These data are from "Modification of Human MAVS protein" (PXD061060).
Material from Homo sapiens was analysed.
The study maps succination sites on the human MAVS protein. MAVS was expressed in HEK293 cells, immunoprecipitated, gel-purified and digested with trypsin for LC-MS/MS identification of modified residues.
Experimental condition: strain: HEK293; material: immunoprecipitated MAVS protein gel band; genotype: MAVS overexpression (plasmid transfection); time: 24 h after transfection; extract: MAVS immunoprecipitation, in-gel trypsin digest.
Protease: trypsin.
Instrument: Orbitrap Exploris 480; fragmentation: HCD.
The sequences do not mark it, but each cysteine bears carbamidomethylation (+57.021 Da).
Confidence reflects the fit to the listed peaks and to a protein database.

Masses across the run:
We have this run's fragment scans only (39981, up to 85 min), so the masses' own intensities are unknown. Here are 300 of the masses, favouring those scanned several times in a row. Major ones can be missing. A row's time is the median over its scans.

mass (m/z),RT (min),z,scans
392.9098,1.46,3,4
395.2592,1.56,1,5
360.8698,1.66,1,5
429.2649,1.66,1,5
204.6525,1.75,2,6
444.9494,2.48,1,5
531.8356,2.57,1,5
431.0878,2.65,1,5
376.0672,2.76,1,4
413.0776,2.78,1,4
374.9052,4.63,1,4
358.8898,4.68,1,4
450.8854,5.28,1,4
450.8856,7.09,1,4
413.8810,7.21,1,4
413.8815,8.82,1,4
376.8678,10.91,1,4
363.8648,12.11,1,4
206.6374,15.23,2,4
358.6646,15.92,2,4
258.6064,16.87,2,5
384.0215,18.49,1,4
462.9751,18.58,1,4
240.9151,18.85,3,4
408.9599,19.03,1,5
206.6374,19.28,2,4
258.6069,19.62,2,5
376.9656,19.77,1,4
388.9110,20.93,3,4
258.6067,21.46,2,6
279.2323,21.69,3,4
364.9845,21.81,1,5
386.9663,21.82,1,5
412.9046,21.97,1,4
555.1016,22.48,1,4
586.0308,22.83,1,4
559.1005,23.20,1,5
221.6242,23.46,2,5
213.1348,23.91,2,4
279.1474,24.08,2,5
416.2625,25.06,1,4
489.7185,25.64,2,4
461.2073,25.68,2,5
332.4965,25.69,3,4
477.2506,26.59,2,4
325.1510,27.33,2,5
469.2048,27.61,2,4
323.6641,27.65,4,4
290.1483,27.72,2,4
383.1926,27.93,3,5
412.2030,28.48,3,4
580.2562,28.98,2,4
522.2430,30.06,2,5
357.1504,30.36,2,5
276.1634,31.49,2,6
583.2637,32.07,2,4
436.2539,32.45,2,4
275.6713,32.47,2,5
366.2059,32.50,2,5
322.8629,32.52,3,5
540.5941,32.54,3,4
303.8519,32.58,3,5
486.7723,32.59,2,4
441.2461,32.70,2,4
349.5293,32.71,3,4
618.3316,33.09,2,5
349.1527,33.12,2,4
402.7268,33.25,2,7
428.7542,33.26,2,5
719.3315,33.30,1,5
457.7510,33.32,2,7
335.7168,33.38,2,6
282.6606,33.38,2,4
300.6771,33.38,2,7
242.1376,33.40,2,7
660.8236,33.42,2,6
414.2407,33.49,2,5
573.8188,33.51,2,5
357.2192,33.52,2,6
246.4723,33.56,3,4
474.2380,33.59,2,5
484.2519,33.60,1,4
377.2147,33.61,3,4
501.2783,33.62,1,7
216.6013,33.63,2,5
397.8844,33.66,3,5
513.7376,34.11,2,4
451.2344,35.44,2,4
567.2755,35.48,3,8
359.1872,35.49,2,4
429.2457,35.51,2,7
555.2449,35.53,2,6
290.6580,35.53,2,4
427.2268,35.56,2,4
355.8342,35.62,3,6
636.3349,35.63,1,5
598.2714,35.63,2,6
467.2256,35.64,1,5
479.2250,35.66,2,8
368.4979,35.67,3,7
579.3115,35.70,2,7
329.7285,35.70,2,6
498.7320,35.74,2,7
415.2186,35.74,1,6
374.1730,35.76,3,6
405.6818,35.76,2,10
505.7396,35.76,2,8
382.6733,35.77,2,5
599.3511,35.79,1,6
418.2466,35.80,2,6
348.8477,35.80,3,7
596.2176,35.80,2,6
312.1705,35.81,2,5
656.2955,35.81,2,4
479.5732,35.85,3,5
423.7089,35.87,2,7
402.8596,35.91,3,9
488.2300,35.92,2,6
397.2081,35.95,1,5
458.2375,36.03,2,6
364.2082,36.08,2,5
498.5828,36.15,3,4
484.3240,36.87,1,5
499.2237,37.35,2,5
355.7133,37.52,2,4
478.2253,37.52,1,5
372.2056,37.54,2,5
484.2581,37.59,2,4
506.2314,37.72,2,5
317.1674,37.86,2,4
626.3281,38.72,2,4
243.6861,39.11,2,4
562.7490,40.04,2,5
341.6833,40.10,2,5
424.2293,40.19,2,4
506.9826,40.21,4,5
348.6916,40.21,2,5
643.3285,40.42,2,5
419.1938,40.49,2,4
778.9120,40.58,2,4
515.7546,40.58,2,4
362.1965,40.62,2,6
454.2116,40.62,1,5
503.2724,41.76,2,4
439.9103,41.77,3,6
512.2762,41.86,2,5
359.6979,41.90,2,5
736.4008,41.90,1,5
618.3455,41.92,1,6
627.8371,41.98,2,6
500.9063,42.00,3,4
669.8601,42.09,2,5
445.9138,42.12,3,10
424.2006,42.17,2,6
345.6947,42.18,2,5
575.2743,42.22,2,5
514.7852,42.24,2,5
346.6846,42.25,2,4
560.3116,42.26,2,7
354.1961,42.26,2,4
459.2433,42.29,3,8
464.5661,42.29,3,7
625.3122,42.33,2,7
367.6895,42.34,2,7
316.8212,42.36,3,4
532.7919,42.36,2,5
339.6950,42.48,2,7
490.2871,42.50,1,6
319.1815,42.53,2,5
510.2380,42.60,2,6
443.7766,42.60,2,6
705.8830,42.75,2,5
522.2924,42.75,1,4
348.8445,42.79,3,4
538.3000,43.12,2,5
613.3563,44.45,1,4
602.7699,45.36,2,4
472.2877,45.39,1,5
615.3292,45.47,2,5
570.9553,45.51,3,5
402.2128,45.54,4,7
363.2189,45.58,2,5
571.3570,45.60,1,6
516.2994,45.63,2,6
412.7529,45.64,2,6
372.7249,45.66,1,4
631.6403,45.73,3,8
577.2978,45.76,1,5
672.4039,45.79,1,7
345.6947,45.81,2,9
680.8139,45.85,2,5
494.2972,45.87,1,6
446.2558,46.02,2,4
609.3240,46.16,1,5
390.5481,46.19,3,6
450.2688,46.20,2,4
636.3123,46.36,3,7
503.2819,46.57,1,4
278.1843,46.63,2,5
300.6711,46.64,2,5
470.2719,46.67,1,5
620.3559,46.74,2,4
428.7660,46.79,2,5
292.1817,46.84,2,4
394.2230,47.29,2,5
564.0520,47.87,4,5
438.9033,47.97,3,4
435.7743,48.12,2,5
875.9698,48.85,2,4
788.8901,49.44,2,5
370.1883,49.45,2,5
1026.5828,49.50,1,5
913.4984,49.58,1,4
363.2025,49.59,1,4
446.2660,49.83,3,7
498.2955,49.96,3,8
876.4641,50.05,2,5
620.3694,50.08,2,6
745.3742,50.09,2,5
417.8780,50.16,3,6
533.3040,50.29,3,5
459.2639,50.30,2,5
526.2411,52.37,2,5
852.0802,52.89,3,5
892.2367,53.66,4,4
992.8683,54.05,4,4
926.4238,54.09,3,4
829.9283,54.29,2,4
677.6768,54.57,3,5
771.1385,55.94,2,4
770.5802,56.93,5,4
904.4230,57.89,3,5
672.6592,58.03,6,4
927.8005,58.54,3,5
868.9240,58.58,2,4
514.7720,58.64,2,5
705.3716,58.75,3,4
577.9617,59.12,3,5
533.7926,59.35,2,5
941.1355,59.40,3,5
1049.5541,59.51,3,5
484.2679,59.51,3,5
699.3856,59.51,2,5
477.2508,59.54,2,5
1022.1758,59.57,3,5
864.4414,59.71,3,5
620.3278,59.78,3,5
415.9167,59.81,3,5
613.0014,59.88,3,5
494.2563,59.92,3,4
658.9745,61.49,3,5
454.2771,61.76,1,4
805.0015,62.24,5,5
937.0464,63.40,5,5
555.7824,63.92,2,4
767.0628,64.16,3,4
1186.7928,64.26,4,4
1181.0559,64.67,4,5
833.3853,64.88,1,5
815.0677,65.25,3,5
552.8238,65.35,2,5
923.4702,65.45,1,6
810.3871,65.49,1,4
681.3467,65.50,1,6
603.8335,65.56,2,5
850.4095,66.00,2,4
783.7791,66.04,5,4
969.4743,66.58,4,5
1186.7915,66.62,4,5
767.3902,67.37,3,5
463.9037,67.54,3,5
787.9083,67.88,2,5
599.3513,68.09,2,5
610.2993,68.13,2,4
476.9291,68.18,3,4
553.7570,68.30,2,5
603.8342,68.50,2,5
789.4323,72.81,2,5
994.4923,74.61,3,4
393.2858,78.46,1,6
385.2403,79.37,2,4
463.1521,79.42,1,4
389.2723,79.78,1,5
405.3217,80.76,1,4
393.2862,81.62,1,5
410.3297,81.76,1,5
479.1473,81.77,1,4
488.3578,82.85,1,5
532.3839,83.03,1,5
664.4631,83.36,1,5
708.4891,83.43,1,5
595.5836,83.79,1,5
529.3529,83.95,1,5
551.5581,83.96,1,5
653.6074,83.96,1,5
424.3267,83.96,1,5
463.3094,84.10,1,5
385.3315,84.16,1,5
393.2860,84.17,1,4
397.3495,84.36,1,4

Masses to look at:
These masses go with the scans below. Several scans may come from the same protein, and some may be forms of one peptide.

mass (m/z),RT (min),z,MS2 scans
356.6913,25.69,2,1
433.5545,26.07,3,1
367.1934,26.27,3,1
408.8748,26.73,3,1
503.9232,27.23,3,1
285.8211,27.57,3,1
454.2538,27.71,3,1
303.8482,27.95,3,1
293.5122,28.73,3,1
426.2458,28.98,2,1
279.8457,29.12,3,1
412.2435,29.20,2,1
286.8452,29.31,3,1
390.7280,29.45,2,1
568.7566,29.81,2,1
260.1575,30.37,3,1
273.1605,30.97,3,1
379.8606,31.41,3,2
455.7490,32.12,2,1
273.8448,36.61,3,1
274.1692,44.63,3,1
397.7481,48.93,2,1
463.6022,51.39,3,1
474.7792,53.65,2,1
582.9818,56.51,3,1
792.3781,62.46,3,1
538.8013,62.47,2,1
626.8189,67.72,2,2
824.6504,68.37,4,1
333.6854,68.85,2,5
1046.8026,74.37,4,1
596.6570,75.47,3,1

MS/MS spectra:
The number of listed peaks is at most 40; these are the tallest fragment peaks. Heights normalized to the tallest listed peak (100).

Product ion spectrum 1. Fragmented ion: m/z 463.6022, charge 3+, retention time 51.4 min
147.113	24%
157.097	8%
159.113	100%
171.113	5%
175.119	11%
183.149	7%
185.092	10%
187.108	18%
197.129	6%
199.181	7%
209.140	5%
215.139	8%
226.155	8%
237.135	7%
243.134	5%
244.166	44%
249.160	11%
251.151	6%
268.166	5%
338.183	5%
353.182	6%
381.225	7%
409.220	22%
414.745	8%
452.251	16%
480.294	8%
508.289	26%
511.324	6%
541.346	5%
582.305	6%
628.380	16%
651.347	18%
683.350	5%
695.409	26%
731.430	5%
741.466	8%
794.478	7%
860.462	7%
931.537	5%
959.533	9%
Annotation: a2 at 159.113; y2 at 244.166; y7 at 695.409; y1 at 147.113; internal ASIH at 409.220; b2 at 187.108; internal PSPAV at 452.251; internal PS at 185.092; internal PS-CO at 157.097; y2-H2O at 226.155; b9-H2O at 860.462; internal HV at 237.135; y8 at 794.478; internal PSPA at 353.182; internal VP at 197.129; internal IH at 251.151; y5 at 511.324; y9 at 931.537; internal VA at 171.113; internal PAV at 268.166; internal SIH at 338.183; internal HV-CO at 209.140
Assignment: SVASIHVPSPAVPK (confident, 99%)
Source protein: Leucine-rich repeat and calponin homology domain-containing protein 1 (LRCH1, Q9Y2L9) (or a close relative)

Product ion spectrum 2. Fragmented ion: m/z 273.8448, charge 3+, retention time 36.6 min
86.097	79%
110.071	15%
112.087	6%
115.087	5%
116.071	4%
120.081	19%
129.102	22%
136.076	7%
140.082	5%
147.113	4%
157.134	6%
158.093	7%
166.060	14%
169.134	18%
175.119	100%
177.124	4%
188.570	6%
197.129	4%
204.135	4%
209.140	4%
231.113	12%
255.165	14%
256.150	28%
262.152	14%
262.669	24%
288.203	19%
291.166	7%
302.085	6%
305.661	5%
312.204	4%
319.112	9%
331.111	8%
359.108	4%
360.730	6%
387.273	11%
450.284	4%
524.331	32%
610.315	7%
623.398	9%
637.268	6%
Annotation: y1 at 175.119; Imm-L/I at 86.097; y4 at 524.331; y4^2+ at 262.669; y2 at 288.203; a2 at 169.134; Imm-H at 110.071; y3 at 387.273; y5 at 623.398; y1-NH3 at 158.093; y6^2+ at 360.730; Imm-R-NH3 at 112.087; y5^2+ at 312.204; b2 at 197.129
Assignment: VPVHVIR (confident, 99%)
Source protein: Polypeptide N-acetylgalactosaminyltransferase 1 (GALNT1, Q10472)

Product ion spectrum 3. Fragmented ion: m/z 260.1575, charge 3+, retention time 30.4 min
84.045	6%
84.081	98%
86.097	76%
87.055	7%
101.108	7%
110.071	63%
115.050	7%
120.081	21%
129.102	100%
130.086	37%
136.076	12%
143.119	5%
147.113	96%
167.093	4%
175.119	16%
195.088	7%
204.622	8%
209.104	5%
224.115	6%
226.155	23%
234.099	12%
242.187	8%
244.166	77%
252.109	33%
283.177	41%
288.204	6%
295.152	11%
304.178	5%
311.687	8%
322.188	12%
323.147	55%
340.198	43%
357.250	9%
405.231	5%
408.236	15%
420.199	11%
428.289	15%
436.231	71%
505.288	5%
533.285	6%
Annotation: a2 at 129.102; Imm-K-NH3 at 84.081; y1 at 147.113; y2 at 244.166; Imm-L/I at 86.097; Imm-H at 110.071; internal GGHA at 323.147; y7^2+ at 340.198; y5^2+ at 283.177; y1-NH3 at 130.086; internal GGH at 252.109; y2-H2O at 226.155; y4 at 428.289; internal HAL at 322.188; y3 at 357.250; y6^2+ at 311.687; internal GG at 115.050; Imm-K at 101.108; internal GG-CO at 87.055; internal GH at 195.088; internal HA at 209.104; internal GH-CO at 167.093
Assignment: VGGHALPK (confident, 99%)
Source protein: Conserved oligomeric Golgi complex subunit 1 (COG1, Q8WTW3)

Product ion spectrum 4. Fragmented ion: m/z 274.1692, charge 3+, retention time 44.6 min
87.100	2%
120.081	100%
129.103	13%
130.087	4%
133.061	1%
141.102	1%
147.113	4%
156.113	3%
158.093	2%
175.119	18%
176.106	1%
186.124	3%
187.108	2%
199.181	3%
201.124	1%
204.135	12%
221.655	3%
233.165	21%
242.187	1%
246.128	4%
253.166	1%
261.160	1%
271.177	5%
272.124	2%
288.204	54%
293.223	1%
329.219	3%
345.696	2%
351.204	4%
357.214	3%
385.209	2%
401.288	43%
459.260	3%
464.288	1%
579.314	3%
Annotation: Imm-F at 120.081; internal LF-CO at 233.165; y1-H2O at 129.103; y2 at 204.135; y1 at 147.113; y1-NH3 at 130.087; y3 at 351.204; b3 at 357.214; y5 at 579.314; y2-H2O at 186.124; a3 at 329.219; y6-NH3^2+ at 345.696; y2-NH3 at 187.108; y4 at 464.288; b2 at 242.187; internal LF at 261.160; y3^2+ at 176.106
Assignment: LKDLFGK (confident, 99%)
Source protein: Polyadenylate-binding protein 1 (PABPC1, P11940) (or a close relative)

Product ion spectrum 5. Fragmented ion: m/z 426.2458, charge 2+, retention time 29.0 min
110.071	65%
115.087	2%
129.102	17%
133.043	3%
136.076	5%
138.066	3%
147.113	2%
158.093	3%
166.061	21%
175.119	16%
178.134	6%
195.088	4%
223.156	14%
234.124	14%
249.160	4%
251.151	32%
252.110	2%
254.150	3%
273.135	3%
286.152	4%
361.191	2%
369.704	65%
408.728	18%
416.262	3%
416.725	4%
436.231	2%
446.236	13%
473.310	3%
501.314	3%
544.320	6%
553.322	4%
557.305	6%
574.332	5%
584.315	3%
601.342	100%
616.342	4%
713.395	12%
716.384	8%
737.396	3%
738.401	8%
Annotation: y5 at 601.342; y6^2+ at 369.704; Imm-H at 110.071; b2 at 251.151; y1 at 175.119; a2 at 223.156; y6 at 738.401; y4 at 544.320; internal HG at 195.088; y2-NH3 at 286.152; y3 at 416.262; y5-NH3 at 584.315; y1-NH3 at 158.093; y6-NH3^2+ at 361.191; b4 at 436.231
Assignment: LHGQLQR (confident, 99%)
Source protein: Exportin-4 (XPO4, Q9C0E2)

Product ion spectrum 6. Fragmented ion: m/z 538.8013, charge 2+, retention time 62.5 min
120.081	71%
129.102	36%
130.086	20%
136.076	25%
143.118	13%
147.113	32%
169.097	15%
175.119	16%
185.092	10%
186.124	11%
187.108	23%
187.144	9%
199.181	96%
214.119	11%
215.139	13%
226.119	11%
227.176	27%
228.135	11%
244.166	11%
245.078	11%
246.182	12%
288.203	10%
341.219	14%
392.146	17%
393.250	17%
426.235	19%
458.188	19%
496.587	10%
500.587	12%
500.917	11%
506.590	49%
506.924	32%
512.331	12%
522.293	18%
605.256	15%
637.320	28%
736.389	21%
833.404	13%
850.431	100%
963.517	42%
Annotation: y7 at 850.431; a2 at 199.181; Imm-F at 120.081; y8 at 963.517; y1-H2O at 129.102; y1 at 147.113; y5 at 637.320; b2 at 227.176; y6 at 736.389; y1-NH3 at 130.086; internal NVDE at 458.188; y4 at 522.293; internal DEF at 392.146; y3 at 393.250; b3 at 341.219; y7-NH3 at 833.404; y2 at 246.182; internal NV-CO at 186.124; internal NV at 214.119; internal LN at 228.135; internal DE at 245.078
Assignment: ILNVDEFVK (confident, 99%)
Source protein: Integrator complex subunit 7 (INTS7, Q9NVH2)

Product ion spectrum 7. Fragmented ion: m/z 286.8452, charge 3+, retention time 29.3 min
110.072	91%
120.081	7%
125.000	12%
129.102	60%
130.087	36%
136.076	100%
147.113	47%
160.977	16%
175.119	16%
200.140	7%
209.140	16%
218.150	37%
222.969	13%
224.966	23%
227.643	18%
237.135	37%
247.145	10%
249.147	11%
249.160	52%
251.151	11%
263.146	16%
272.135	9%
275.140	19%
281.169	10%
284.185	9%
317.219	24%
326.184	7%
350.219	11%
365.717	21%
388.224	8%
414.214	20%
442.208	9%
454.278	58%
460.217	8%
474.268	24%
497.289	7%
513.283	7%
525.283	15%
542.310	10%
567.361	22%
Annotation: Imm-Y at 136.076; Imm-H at 110.072; y1-H2O at 129.102; y4 at 454.278; y1 at 147.113; internal HV at 237.135; y2 at 218.150; y1-NH3 at 130.087; y3 at 317.219; y5 at 567.361; y6^2+ at 365.717; internal YIH at 414.214; b2-NH3 at 275.140; y4^2+ at 227.643; b4-NH3^2+ at 263.146; internal HV-CO at 209.140; b4-NH3 at 525.283; internal IHV at 350.219; internal IH at 251.151; prec-NH3^3+ at 281.169; b4 at 542.310; y5^2+ at 284.185; b3-NH3 at 388.224; internal YIHV at 513.283; y2-H2O at 200.140
Assignment: KYIHVAK (confident, 99%)
Source protein: DNA replication licensing factor MCM3 (MCM3, P25205)

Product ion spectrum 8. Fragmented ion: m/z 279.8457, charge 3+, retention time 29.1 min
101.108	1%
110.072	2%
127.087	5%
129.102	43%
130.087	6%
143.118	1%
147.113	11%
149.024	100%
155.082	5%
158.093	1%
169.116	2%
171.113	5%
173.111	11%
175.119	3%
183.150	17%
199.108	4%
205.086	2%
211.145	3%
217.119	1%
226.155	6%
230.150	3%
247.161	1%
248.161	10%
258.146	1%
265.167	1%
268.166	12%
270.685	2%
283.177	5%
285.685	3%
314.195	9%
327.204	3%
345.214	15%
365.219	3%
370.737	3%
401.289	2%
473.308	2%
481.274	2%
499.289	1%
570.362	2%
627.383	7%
Annotation: y1-H2O at 129.102; a2 at 183.150; y3 at 345.214; b3 at 268.166; y1 at 147.113; y3^2+ at 173.111; y2 at 248.161; y6^2+ at 314.195; y6 at 627.383; y1-NH3 at 130.087; internal GPK at 283.177; y7^2+ at 370.737; b2 at 211.145; b4 at 365.219; y5^2+ at 285.685; y3-H2O at 327.204; y2-H2O at 230.150; y4 at 473.308; y5 at 570.362; b5^2+ at 247.161; Imm-K at 101.108
Assignment: PIGPKPTK (confident, 99%)
Source protein: Monocarboxylate transporter 1 (SLC16A1, P53985)

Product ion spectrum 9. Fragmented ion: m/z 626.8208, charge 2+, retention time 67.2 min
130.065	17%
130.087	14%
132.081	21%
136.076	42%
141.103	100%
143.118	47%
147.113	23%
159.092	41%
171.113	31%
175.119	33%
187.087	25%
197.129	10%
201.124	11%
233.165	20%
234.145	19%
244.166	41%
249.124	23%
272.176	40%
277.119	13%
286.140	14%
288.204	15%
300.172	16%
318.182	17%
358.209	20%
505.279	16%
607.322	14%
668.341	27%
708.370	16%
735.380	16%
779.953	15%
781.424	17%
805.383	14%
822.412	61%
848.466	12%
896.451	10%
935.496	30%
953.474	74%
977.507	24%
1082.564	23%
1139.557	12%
Annotation: y8 at 953.474; Imm-Y at 136.076; Imm-W at 159.092; y2 at 244.166; a2 at 272.176; y5 at 668.341; y1 at 147.113; y3 at 358.209; y6 at 781.424; y4 at 505.279; b2 at 300.172; internal GDI at 286.140; y1-NH3 at 130.087; y9 at 1139.557; y7 at 896.451
Assignment: LWGDIYFNPK (confident, 99%)
Source protein: 116 kDa U5 small nuclear ribonucleoprotein component (EFTUD2, Q15029)

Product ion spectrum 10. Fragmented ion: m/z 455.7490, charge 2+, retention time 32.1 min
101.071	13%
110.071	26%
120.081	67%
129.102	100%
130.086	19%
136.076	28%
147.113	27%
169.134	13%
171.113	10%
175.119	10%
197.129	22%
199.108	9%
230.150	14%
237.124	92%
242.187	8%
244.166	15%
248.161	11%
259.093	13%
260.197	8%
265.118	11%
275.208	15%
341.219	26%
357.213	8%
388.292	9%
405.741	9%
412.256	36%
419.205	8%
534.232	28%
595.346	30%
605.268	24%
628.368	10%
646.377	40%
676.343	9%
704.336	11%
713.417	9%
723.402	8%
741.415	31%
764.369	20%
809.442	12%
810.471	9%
Annotation: y1-H2O at 129.102; a2 at 237.124; y5 at 646.377; Imm-Y at 136.076; y1 at 147.113; y1-NH3 at 130.086; y6 at 809.442; b2 at 265.118; y5-H2O at 628.368; y3 at 388.292; y2-H2O at 242.187; y2 at 260.197
Assignment: TYEEKLK (confident, 99%)
Source protein: Golgi resident protein GCP60 (ACBD3, Q9H3P7)

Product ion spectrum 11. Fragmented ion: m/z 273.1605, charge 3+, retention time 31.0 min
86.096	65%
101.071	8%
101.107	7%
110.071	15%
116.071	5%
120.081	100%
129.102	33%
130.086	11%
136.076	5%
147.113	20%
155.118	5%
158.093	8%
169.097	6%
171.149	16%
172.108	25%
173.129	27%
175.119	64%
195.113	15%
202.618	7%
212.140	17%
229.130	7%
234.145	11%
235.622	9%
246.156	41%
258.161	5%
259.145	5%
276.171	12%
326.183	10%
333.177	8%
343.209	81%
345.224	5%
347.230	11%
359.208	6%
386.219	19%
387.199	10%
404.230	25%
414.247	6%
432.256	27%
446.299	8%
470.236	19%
Annotation: Imm-F at 120.081; y3 at 343.209; y1 at 175.119; y2 at 246.156; b3 at 404.230; y3^2+ at 172.108; b3-H2O at 386.219; b2 at 276.171; b3-NH3 at 387.199; y3-NH3 at 326.183; Imm-Q at 101.071; y1-NH3 at 158.093; y2-NH3 at 229.130; a1 at 101.107; b3^2+ at 202.618; y4 at 414.247; internal AP at 169.097; b2-H2O at 258.161; b2-NH3 at 259.145
Assignment: KFQAPAR (confident, 98%)
Source protein: LIM domain and actin-binding protein 1 (LIMA1, Q9UHB6)

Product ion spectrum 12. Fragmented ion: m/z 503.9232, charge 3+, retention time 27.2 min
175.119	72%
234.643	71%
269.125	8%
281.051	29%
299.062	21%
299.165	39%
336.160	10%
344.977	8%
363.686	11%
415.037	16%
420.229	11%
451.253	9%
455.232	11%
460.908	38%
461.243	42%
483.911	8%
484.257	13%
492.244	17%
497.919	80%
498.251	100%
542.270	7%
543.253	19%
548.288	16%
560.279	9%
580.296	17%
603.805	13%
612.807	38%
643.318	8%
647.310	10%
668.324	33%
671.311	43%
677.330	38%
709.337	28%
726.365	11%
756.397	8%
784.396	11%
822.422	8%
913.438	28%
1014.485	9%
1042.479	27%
Annotation: prec-NH3^3+ at 498.251; prec-H2O^3+ at 497.919; y1 at 175.119; y3^2+ at 234.643; b5 at 671.311; y10^3+ iso1 at 461.243; y4^2+ at 299.165; y10^3+ at 460.908; y9^2+ at 612.807; b10^2+ at 668.324; b7 at 913.438; y5-NH3 at 709.337; b8 at 1042.479; b4 at 543.253; y4-NH3 at 580.296; y8^2+ at 548.288; y7^2+ at 484.257; y9-H2O^2+ at 603.805; b6 at 784.396; y5 at 726.365; y5^2+ at 363.686; y6^2+ at 420.229; b5^2+ at 336.160; a8 at 1014.485; y3-NH3 at 451.253; b2-NH3 at 269.125; a6 at 756.397; y6-NH3 at 822.422; a5 at 643.318; internal REQQ at 542.270
Assignment: EREQQIEEHRR (confident, 99%)
Source protein: Drebrin (DBN1, Q16643)

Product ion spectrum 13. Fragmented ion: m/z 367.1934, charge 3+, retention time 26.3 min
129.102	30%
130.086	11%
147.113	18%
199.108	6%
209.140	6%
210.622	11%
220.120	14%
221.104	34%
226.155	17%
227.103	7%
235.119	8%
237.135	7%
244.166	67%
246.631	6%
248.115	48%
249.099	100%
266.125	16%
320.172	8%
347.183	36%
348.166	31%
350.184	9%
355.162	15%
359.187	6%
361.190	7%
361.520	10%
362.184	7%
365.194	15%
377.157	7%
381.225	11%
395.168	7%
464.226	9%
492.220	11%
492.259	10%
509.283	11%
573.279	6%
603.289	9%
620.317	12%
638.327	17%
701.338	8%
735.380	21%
Annotation: b2-NH3 at 249.099; y2 at 244.166; b2-H2O at 248.115; b3-H2O at 347.183; b3-NH3 at 348.166; y1-H2O at 129.102; y6 at 735.380; y1 at 147.113; y2-H2O at 226.155; y5 at 638.327; b2 at 266.125; b3 at 365.194; internal PEQ at 355.162; y5-H2O at 620.317; y4 at 509.283; y3 at 381.225; y1-NH3 at 130.086; internal PEQH at 492.220; prec-NH3^3+ at 361.520; y4-NH3 at 492.259; internal HP at 235.119; b6-H2O at 701.338; internal EQH at 395.168; internal HV at 237.135; internal PE at 227.103; internal EQH-H2O at 377.157; prec-H2O^3+ at 361.190; y4-NH3^2+ at 246.631; y6-H2O^2+ at 359.187; internal HV-CO at 209.140; b5-H2O at 573.279; internal PE-CO at 199.108
Assignment: QHVPEQHPK (confident, 99%)
Source protein: Protein unc-45 homolog A (UNC45A, Q9H3U1)

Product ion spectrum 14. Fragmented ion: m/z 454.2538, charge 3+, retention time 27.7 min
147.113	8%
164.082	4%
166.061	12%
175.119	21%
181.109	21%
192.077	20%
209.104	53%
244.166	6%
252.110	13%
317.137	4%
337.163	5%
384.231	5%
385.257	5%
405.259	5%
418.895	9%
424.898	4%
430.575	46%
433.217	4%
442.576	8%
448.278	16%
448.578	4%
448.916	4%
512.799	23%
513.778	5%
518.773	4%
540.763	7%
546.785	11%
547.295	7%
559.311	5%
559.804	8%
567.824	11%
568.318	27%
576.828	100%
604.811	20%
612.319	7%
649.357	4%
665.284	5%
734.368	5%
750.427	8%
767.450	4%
Annotation: y9^2+ at 576.828; b2 at 209.104; y10^3+ at 430.575; y9-NH3^2+ at 568.318; y8^2+ at 512.799; a2 at 181.109; y1 at 175.119; y7^2+ at 448.278; y9-H2O^2+ at 567.824; y6-NH3 at 750.427; b3 at 337.163; y6^2+ at 384.231; y3 at 385.257; prec-NH3^3+ iso1 at 448.916; prec-NH3^3+ at 448.578; y6 at 767.450
Assignment: AHQEKPERPLR (confident, 99%)
Source protein: RPA-related protein RADX (RADX, Q6NSI4)

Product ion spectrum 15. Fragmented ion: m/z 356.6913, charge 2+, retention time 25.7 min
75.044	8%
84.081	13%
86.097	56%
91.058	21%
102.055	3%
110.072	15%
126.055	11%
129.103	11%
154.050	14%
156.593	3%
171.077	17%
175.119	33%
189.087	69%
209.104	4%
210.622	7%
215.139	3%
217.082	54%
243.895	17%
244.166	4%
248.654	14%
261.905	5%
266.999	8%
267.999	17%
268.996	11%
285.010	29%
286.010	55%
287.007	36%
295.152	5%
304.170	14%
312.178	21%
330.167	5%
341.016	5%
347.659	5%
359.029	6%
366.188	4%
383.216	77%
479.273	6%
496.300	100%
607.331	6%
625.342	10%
Annotation: no assignments
Assignment: unassigned

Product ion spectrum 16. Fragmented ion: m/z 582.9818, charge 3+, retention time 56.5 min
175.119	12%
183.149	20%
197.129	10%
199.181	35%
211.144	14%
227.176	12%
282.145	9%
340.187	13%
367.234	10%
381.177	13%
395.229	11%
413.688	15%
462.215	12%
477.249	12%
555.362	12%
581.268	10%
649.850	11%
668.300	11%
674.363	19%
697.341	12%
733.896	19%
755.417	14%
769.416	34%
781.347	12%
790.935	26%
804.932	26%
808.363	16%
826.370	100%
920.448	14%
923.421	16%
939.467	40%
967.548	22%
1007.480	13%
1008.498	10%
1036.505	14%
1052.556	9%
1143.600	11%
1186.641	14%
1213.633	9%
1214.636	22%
Annotation: y8 at 967.548; y12^2+ at 674.363; y1 at 175.119
Assignment: QLSAPPADPQLFHVAR (possible, 60%)
Source protein: Isoform 3 of Cysteine--tRNA ligase, cytoplasmic (CARS1, P49589-3), if the peptide is right

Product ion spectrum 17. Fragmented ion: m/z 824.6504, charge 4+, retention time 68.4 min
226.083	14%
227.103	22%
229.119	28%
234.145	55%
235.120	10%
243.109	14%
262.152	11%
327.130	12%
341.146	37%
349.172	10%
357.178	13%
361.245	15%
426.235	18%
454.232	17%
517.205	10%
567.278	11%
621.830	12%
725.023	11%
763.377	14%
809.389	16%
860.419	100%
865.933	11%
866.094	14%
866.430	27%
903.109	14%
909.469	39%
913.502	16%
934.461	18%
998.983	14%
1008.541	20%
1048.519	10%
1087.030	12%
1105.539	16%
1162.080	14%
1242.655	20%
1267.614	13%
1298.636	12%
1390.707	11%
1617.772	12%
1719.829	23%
Annotation: y2 at 234.145; y8 at 909.469; b2 at 229.119; y23^3+ iso1 at 866.430; y9 at 1008.541; y11 at 1242.655; y17^2+ at 934.461; y20^2+ at 1105.539; y15^2+ at 809.389; internal QN at 243.109; y23^3+ at 866.094; y21^2+ at 1162.080; y18^2+ at 998.983; b3 at 357.178; y11^2+ at 621.830; y23^2+ at 1298.636; y15 at 1617.772; y16^2+ at 865.933; y5 at 567.278; internal PH at 235.120; y3 at 349.172; y19^2+ at 1048.519
Assignment: DIQNTQCLLNVEHLSAGCPHVTLQFADSK (confident, 99%)
Source protein: Staphylococcal nuclease domain-containing protein 1 (SND1, Q7KZF4)

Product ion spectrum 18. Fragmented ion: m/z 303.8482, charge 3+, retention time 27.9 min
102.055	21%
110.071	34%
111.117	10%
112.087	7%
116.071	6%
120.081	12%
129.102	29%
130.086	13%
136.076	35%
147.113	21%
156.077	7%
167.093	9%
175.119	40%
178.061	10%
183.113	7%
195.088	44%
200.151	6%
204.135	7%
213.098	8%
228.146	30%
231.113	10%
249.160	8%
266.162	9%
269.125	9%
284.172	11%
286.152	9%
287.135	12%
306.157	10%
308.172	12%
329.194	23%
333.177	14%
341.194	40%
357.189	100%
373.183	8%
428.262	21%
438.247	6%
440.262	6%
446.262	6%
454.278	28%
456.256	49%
Annotation: b3 at 357.189; b4 at 456.256; internal GH at 195.088; y3 at 341.194; Imm-H at 110.071; b2 at 228.146; y1-H2O at 129.102; y4 at 454.278; a3 at 329.194; a4 at 428.262; y1 at 147.113; Imm-E at 102.055; y1-NH3 at 130.086; internal LGH at 308.172; y2 at 284.172; y2-H2O at 266.162; internal GH-CO at 167.093; Imm-R-NH3 at 112.087; b4-H2O at 438.247; a2 at 200.151
Assignment: RAEVLGHK (confident, 99%)
Source protein: Septin-9 (SEPTIN9, Q9UHD8)

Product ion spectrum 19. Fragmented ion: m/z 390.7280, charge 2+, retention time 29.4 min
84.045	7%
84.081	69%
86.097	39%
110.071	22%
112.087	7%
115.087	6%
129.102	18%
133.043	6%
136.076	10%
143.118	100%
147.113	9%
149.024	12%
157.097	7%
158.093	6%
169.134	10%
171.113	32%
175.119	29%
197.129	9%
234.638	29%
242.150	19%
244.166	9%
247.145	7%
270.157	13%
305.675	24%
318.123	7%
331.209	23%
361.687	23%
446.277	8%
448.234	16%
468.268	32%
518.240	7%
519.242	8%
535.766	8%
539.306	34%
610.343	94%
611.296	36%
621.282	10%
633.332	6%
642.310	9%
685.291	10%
Annotation: a2 at 143.118; y6 at 610.343; Imm-L/I at 86.097; y5 at 539.306; b2 at 171.113; y4 at 468.268; y1 at 175.119; y4^2+ at 234.638; y6^2+ at 305.675; y3 at 331.209; Imm-H at 110.071; b3 at 242.150; internal GV-CO at 129.102; y5^2+ at 270.157; internal GV at 157.097; Imm-R-NH3 at 112.087; y1-NH3 at 158.093
Assignment: GIAAHGVR (confident, 99%)
Source protein: Integrator complex subunit 7 (INTS7, Q9NVH2)

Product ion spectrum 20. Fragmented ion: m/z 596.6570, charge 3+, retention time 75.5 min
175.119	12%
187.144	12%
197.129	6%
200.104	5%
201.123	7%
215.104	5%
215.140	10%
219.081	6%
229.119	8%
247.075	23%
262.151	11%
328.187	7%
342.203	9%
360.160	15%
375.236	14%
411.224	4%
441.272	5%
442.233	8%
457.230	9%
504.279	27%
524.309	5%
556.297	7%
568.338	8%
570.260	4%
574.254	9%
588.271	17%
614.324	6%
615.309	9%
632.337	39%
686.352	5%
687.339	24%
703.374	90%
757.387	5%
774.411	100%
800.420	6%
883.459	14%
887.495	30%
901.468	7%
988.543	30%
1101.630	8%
Annotation: y7 at 774.411; y6 at 703.374; y5 at 632.337; y9 at 988.543; y8 at 887.495; y4 at 504.279; b6 at 687.339; b2 at 247.075; b5 at 588.271; b3 at 360.160; b8-H2O at 883.459; y3 at 375.236; y1 at 175.119; internal LT-CO at 187.144; y2 at 262.151; internal LT at 215.140; y5-NH3 at 615.309; internal DILD at 457.230; internal DIL at 342.203; internal AQEL at 442.233; internal DI at 229.119; y10 at 1101.630; internal LS at 201.123; internal LDV at 328.187; b8 at 901.468; b7 at 800.420; a2 at 219.081; internal LT-H2O at 197.129; y5-H2O at 614.324; internal AQ at 200.104; internal ILDV at 441.272; y7-NH3 at 757.387; y6-NH3 at 686.352; internal DV at 215.104; b5-H2O at 570.260
Assignment: MDILDVLTLAAQELSR (confident, 99%)
Source protein: Telomere length regulation protein TEL2 homolog (TELO2, Q9Y4R8)

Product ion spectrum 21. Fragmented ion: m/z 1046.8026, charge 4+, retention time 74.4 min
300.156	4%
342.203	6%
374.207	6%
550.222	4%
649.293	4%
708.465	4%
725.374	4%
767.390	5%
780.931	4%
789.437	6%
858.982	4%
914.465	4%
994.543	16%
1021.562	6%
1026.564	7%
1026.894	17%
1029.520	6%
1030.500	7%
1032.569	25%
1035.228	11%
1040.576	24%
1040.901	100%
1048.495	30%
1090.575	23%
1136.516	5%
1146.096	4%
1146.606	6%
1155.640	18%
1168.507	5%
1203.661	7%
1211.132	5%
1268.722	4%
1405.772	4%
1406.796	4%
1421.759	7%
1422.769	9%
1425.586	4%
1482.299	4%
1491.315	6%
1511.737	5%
Annotation: y9-H2O at 1040.576; y10 at 1155.640; y20^2+ iso1 at 1146.606; y27^2+ at 1511.737; y12 at 1405.772; y11 at 1268.722; b7 at 708.465; y20^2+ at 1146.096
Assignment: VVSPVLILDLISGDDDLEAQEDVTLEHLPESVLQDVIR (possible, 60%)
Source protein: Exocyst complex component 7 (EXOC7, Q9UPT5), if the peptide is right

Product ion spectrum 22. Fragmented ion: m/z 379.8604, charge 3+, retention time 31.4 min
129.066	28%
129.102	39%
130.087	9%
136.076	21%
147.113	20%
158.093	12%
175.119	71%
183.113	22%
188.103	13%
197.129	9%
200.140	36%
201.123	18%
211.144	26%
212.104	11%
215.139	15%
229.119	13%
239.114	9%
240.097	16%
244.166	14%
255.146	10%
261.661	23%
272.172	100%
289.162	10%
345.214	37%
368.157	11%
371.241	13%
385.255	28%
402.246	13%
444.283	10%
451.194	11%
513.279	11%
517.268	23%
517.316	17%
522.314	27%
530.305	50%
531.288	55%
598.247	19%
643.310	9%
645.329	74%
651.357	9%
Annotation: y2 at 272.172; y1 at 175.119; y3 at 385.255; y4 at 522.314; y4^2+ at 261.661; b5-H2O at 598.247; b2-NH3 at 240.097; y1-NH3 at 158.093; b3-H2O at 368.157; y2-NH3 at 255.146; b2-H2O at 239.114; y5 at 651.357
Assignment: QQETEHIPR (confident, 99%)
Source protein: Protein CIP2A (CIP2A, Q8TCG1)

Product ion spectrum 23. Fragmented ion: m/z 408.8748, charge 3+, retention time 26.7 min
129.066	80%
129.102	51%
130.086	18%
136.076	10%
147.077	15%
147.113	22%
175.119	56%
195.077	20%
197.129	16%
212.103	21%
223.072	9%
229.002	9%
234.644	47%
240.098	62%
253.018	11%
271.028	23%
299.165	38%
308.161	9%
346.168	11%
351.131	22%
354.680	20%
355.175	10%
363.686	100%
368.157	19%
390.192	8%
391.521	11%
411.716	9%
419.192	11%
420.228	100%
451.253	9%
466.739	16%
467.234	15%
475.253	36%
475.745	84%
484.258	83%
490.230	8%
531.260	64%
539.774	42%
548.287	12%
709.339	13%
Compared with scan 12, the neutral mass is about 285.15 Da lighter. The peaks in common include scan 12's y1, y3^2+, y4^2+, y5^2+, y6^2+, y7^2+ and y8^2+.
Annotation: y6^2+ at 420.228; y5^2+ at 363.686; y7-NH3^2+ at 475.745; y7^2+ at 484.258; b2-H2O at 240.098; y1 at 175.119; y3^2+ at 234.644; y8-NH3^2+ at 539.774; y4^2+ at 299.165; y7-H2O^2+ at 475.253; y5-H2O^2+ at 354.680; b3-H2O at 368.157; y5-NH3 at 709.339; y8^2+ at 548.287; y5-NH3^2+ at 355.175; y6-NH3^2+ at 411.716; y3-NH3 at 451.253
Assignment: EQQIEEHRR (confident, 99%)
Source protein: Drebrin (DBN1, Q16643)

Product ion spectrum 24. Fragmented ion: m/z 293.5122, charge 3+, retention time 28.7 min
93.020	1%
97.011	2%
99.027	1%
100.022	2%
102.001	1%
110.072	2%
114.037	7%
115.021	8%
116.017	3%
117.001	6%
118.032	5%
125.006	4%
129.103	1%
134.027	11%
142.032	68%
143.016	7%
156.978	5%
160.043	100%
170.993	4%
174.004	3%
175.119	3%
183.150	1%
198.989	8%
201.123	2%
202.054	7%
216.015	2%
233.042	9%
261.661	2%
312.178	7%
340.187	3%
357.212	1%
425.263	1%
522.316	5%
Annotation: y2 at 312.178; y4 at 522.316; y1 at 175.119; b3-NH3 at 340.187; y4^2+ at 261.661; Imm-H at 110.072; y3 at 425.263; b3 at 357.212
Assignment: KEVPIHR (probable, 90%)
Source protein: Staphylococcal nuclease domain-containing protein 1 (SND1, Q7KZF4)

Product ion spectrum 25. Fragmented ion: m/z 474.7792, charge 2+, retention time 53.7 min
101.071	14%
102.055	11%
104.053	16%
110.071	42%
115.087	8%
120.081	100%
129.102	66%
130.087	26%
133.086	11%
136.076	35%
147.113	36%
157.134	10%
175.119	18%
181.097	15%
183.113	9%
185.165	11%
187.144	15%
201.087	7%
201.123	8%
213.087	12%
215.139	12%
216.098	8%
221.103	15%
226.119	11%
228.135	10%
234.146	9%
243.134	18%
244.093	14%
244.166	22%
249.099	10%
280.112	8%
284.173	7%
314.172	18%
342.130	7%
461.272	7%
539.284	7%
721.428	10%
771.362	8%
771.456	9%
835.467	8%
Annotation: Imm-F at 120.081; y1-H2O at 129.102; y1 at 147.113; y1-NH3 at 130.087; Imm-Q at 101.071; b2 at 228.135; y6 at 721.428; y2 at 234.146; y7 at 835.467; y4 at 461.272
Assignment: LNFIQVSK (confident, 98%)
Source protein: Integrator complex subunit 9 (INTS9, Q9NV88)

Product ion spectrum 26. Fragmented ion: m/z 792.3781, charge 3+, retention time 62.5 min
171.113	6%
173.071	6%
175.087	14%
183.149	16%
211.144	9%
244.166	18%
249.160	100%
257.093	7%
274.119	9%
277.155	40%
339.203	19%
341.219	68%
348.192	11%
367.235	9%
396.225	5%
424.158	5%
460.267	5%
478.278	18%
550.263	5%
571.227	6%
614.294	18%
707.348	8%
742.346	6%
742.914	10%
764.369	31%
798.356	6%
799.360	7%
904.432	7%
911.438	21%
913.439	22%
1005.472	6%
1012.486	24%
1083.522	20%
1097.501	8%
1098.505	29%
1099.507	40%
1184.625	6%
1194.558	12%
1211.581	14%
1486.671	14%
Annotation: no assignments
Assignment: no peptide assigned

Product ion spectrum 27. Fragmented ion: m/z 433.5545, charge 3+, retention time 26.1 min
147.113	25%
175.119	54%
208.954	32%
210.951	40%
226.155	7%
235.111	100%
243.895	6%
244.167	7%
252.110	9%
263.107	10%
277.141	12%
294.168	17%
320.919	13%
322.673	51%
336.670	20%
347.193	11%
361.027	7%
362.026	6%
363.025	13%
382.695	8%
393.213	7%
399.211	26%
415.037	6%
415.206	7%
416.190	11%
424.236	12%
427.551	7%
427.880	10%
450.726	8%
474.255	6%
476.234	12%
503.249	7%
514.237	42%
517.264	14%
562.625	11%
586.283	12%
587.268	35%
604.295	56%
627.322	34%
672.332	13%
Annotation: y1 at 175.119; y4 at 514.237; y5 at 627.322; y3 at 399.211; b6^2+ at 336.670; b2 at 294.168; b5-H2O at 517.264; b6 at 672.332; b2-NH3 at 277.141; prec-NH3^3+ at 427.880; y6^2+ at 382.695; b8^2+ at 450.726; prec-H2O^3+ at 427.551; y9^2+ at 503.249; b7^2+ at 393.213
Assignment: HRPGSHLDSHR (confident, 99%)
Source protein: Drebrin (DBN1, Q16643)

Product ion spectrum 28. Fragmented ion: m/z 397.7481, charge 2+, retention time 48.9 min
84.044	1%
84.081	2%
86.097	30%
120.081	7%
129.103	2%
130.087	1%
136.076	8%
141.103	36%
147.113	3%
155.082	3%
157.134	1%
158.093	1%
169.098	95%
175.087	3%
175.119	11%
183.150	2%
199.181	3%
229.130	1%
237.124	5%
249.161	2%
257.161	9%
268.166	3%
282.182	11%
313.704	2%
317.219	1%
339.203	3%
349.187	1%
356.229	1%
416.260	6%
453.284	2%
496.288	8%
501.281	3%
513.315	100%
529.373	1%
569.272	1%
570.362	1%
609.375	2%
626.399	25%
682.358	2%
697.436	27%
Annotation: y5 at 513.315; b2 at 169.098; a2 at 141.103; Imm-L/I at 86.097; y7 at 697.436; y6 at 626.399; y1 at 175.119; b3 at 282.182; y5^2+ at 257.161; y5-NH3 at 496.288; y4 at 416.260; internal ALPG at 339.203; internal LPG at 268.166; internal PG at 155.082; y6-NH3 at 609.375; y6^2+ at 313.704; y1-NH3 at 158.093; y2-NH3 at 229.130
Assignment: PALPGLAR (confident, 99%)
Source protein: HEAT repeat-containing protein 3 (HEATR3, Q7Z4Q2)

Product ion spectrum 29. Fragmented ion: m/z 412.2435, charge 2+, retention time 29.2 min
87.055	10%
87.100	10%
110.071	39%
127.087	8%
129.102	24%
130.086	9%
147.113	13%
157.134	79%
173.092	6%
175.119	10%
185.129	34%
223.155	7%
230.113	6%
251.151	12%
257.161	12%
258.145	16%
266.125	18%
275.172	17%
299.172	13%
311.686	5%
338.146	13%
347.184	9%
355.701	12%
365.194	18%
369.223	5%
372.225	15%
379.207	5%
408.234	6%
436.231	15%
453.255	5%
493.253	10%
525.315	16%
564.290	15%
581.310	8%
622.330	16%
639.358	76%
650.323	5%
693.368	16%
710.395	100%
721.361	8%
Annotation: y6 at 710.395; a2 at 157.134; y5 at 639.358; Imm-H at 110.071; b2 at 185.129; y1-H2O at 129.102; internal HQ at 266.125; internal NLH at 365.194; y2 at 275.172; y4 at 525.315; y6-NH3 at 693.368; y5-NH3 at 622.330; y2-NH3 at 258.145; internal ANLH at 436.231; b3 at 299.172; y1 at 147.113; y2-H2O at 257.161; y6^2+ at 355.701; internal LH at 251.151; internal NLHQ at 493.253; Imm-N at 87.055; y1-NH3 at 130.086; internal LH-CO at 223.155; internal LHQ at 379.207
Assignment: LANLHQK (probable, 95%)
Source protein: Protein CIP2A (CIP2A, Q8TCG1) (or a close relative)

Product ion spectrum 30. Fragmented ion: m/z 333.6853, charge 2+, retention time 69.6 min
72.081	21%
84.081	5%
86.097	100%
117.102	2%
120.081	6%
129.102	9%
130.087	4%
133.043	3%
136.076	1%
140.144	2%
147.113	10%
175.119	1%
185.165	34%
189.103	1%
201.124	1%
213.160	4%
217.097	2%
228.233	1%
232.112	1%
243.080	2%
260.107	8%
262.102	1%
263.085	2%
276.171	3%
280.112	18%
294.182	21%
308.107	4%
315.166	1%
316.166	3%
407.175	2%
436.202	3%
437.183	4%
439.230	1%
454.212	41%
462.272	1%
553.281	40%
Annotation: no assignments
Assignment: unidentified

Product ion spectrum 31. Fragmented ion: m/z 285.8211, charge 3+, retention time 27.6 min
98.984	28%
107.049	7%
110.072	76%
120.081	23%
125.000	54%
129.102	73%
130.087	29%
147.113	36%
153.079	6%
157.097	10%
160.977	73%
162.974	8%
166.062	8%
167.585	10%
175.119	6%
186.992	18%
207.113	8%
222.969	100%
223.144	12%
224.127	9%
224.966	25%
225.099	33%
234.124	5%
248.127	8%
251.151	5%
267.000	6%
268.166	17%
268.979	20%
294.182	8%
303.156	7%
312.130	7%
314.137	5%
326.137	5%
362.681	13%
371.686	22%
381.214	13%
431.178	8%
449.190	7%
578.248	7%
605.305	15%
Annotation: Imm-H at 110.072; y1-H2O at 129.102; y1 at 147.113; y1-NH3 at 130.087; Imm-F at 120.081; y6^2+ at 371.686; y5 at 605.305; y3 at 381.214; y6-H2O^2+ at 362.681; y2 at 294.182; y6^3+ at 248.127; internal SHS at 312.130; y5^2+ at 303.156; internal HSHS at 449.190; b2 at 251.151
Assignment: IHSHSFK (confident, 99%)
Source protein: Fibronectin type-III domain-containing protein 3A (FNDC3A, Q9Y2H6)

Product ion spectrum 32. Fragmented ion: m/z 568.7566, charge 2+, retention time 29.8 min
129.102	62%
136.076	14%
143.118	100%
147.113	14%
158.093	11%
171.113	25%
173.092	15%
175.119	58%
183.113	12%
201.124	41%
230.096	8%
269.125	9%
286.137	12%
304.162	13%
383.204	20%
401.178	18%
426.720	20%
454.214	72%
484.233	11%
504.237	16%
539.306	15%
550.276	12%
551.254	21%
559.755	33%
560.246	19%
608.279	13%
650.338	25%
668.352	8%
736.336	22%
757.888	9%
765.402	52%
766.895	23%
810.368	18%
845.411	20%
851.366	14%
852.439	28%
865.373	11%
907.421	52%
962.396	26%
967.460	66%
Annotation: y1 at 175.119; prec-H2O^2+ at 559.755; b9 at 962.396; y7 at 736.336; y5 at 551.254; prec-NH3^2+ at 560.246; b3 at 401.178; y9^2+ at 504.237; y8 at 851.366; y6 at 608.279; y1-NH3 at 158.093; b2-NH3 at 269.125
Assignment: ERDQGGFGDR (confident, 99%)
Source protein: Far upstream element-binding protein 2 (KHSRP, Q92945)

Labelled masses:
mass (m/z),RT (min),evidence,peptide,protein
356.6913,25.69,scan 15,unknown,-
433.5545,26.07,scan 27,HRPGSHLDSHR,DBN1
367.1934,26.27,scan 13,QHVPEQHPK,UNC45A
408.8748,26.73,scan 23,EQQIEEHRR,DBN1
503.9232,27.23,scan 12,EREQQIEEHRR,DBN1
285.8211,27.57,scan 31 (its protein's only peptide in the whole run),IHSHSFK,FNDC3A (rests on one peptide)
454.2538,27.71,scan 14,AHQEKPERPLR,RADX
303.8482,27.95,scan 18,RAEVLGHK,SEPTIN9
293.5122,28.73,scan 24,KEVPIHR,SND1
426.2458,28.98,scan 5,LHGQLQR,XPO4
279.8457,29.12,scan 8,PIGPKPTK,SLC16A1
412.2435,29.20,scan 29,LANLHQK,CIP2A (or a close relative)
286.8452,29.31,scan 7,KYIHVAK,MCM3
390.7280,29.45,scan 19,GIAAHGVR,INTS7
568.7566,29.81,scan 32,ERDQGGFGDR,KHSRP
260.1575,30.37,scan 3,VGGHALPK,COG1
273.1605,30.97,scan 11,KFQAPAR,LIMA1
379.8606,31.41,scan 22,QQETEHIPR,CIP2A
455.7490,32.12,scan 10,TYEEKLK,ACBD3
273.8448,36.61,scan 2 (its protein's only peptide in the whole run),VPVHVIR,GALNT1 (rests on one peptide)
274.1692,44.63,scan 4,LKDLFGK,PABPC1 (or a close relative)
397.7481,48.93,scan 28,PALPGLAR,HEATR3
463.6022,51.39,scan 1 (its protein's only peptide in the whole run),SVASIHVPSPAVPK,LRCH1 (or a close relative) (rests on one peptide)
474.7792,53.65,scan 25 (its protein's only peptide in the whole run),LNFIQVSK,INTS9 (rests on one peptide)
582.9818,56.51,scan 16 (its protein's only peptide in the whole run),QLSAPPADPQLFHVAR (uncertain),"CARS1, if the peptide is right (rests on one peptide)"
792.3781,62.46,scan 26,unknown,-
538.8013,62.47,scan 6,ILNVDEFVK,INTS7
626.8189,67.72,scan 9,LWGDIYFNPK,EFTUD2
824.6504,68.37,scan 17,DIQNTQCLLNVEHLSAGCPHVTLQFADSK,SND1
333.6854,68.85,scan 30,unknown,-
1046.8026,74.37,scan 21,VVSPVLILDLISGDDDLEAQEDVTLEHLPESVLQDVIR (uncertain),"EXOC7, if the peptide is right"
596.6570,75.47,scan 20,MDILDVLTLAAQELSR,TELO2

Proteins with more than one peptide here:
- Scans 6 and 19: 2 peptides of Integrator complex subunit 7 (INTS7, Q9NVH2). These scans cover residues 97-105 and 358-365 of its 962 residues.
- Scans 12, 23 and 27: 3 peptides of Drebrin (DBN1, Q16643). These scans cover residues 227-237 and 316-326 of its 649 residues.
- Scans 17 and 24: 2 peptides of Staphylococcal nuclease domain-containing protein 1 (SND1, Q7KZF4). These scans cover residues 497-503 and 820-848 of its 910 residues.
- Scans 22 and 29: 2 peptides of Protein CIP2A (CIP2A, Q8TCG1). These scans cover residues 558-566 and 801-807 of its 905 residues. 1 of the peptides could also come from a close relative.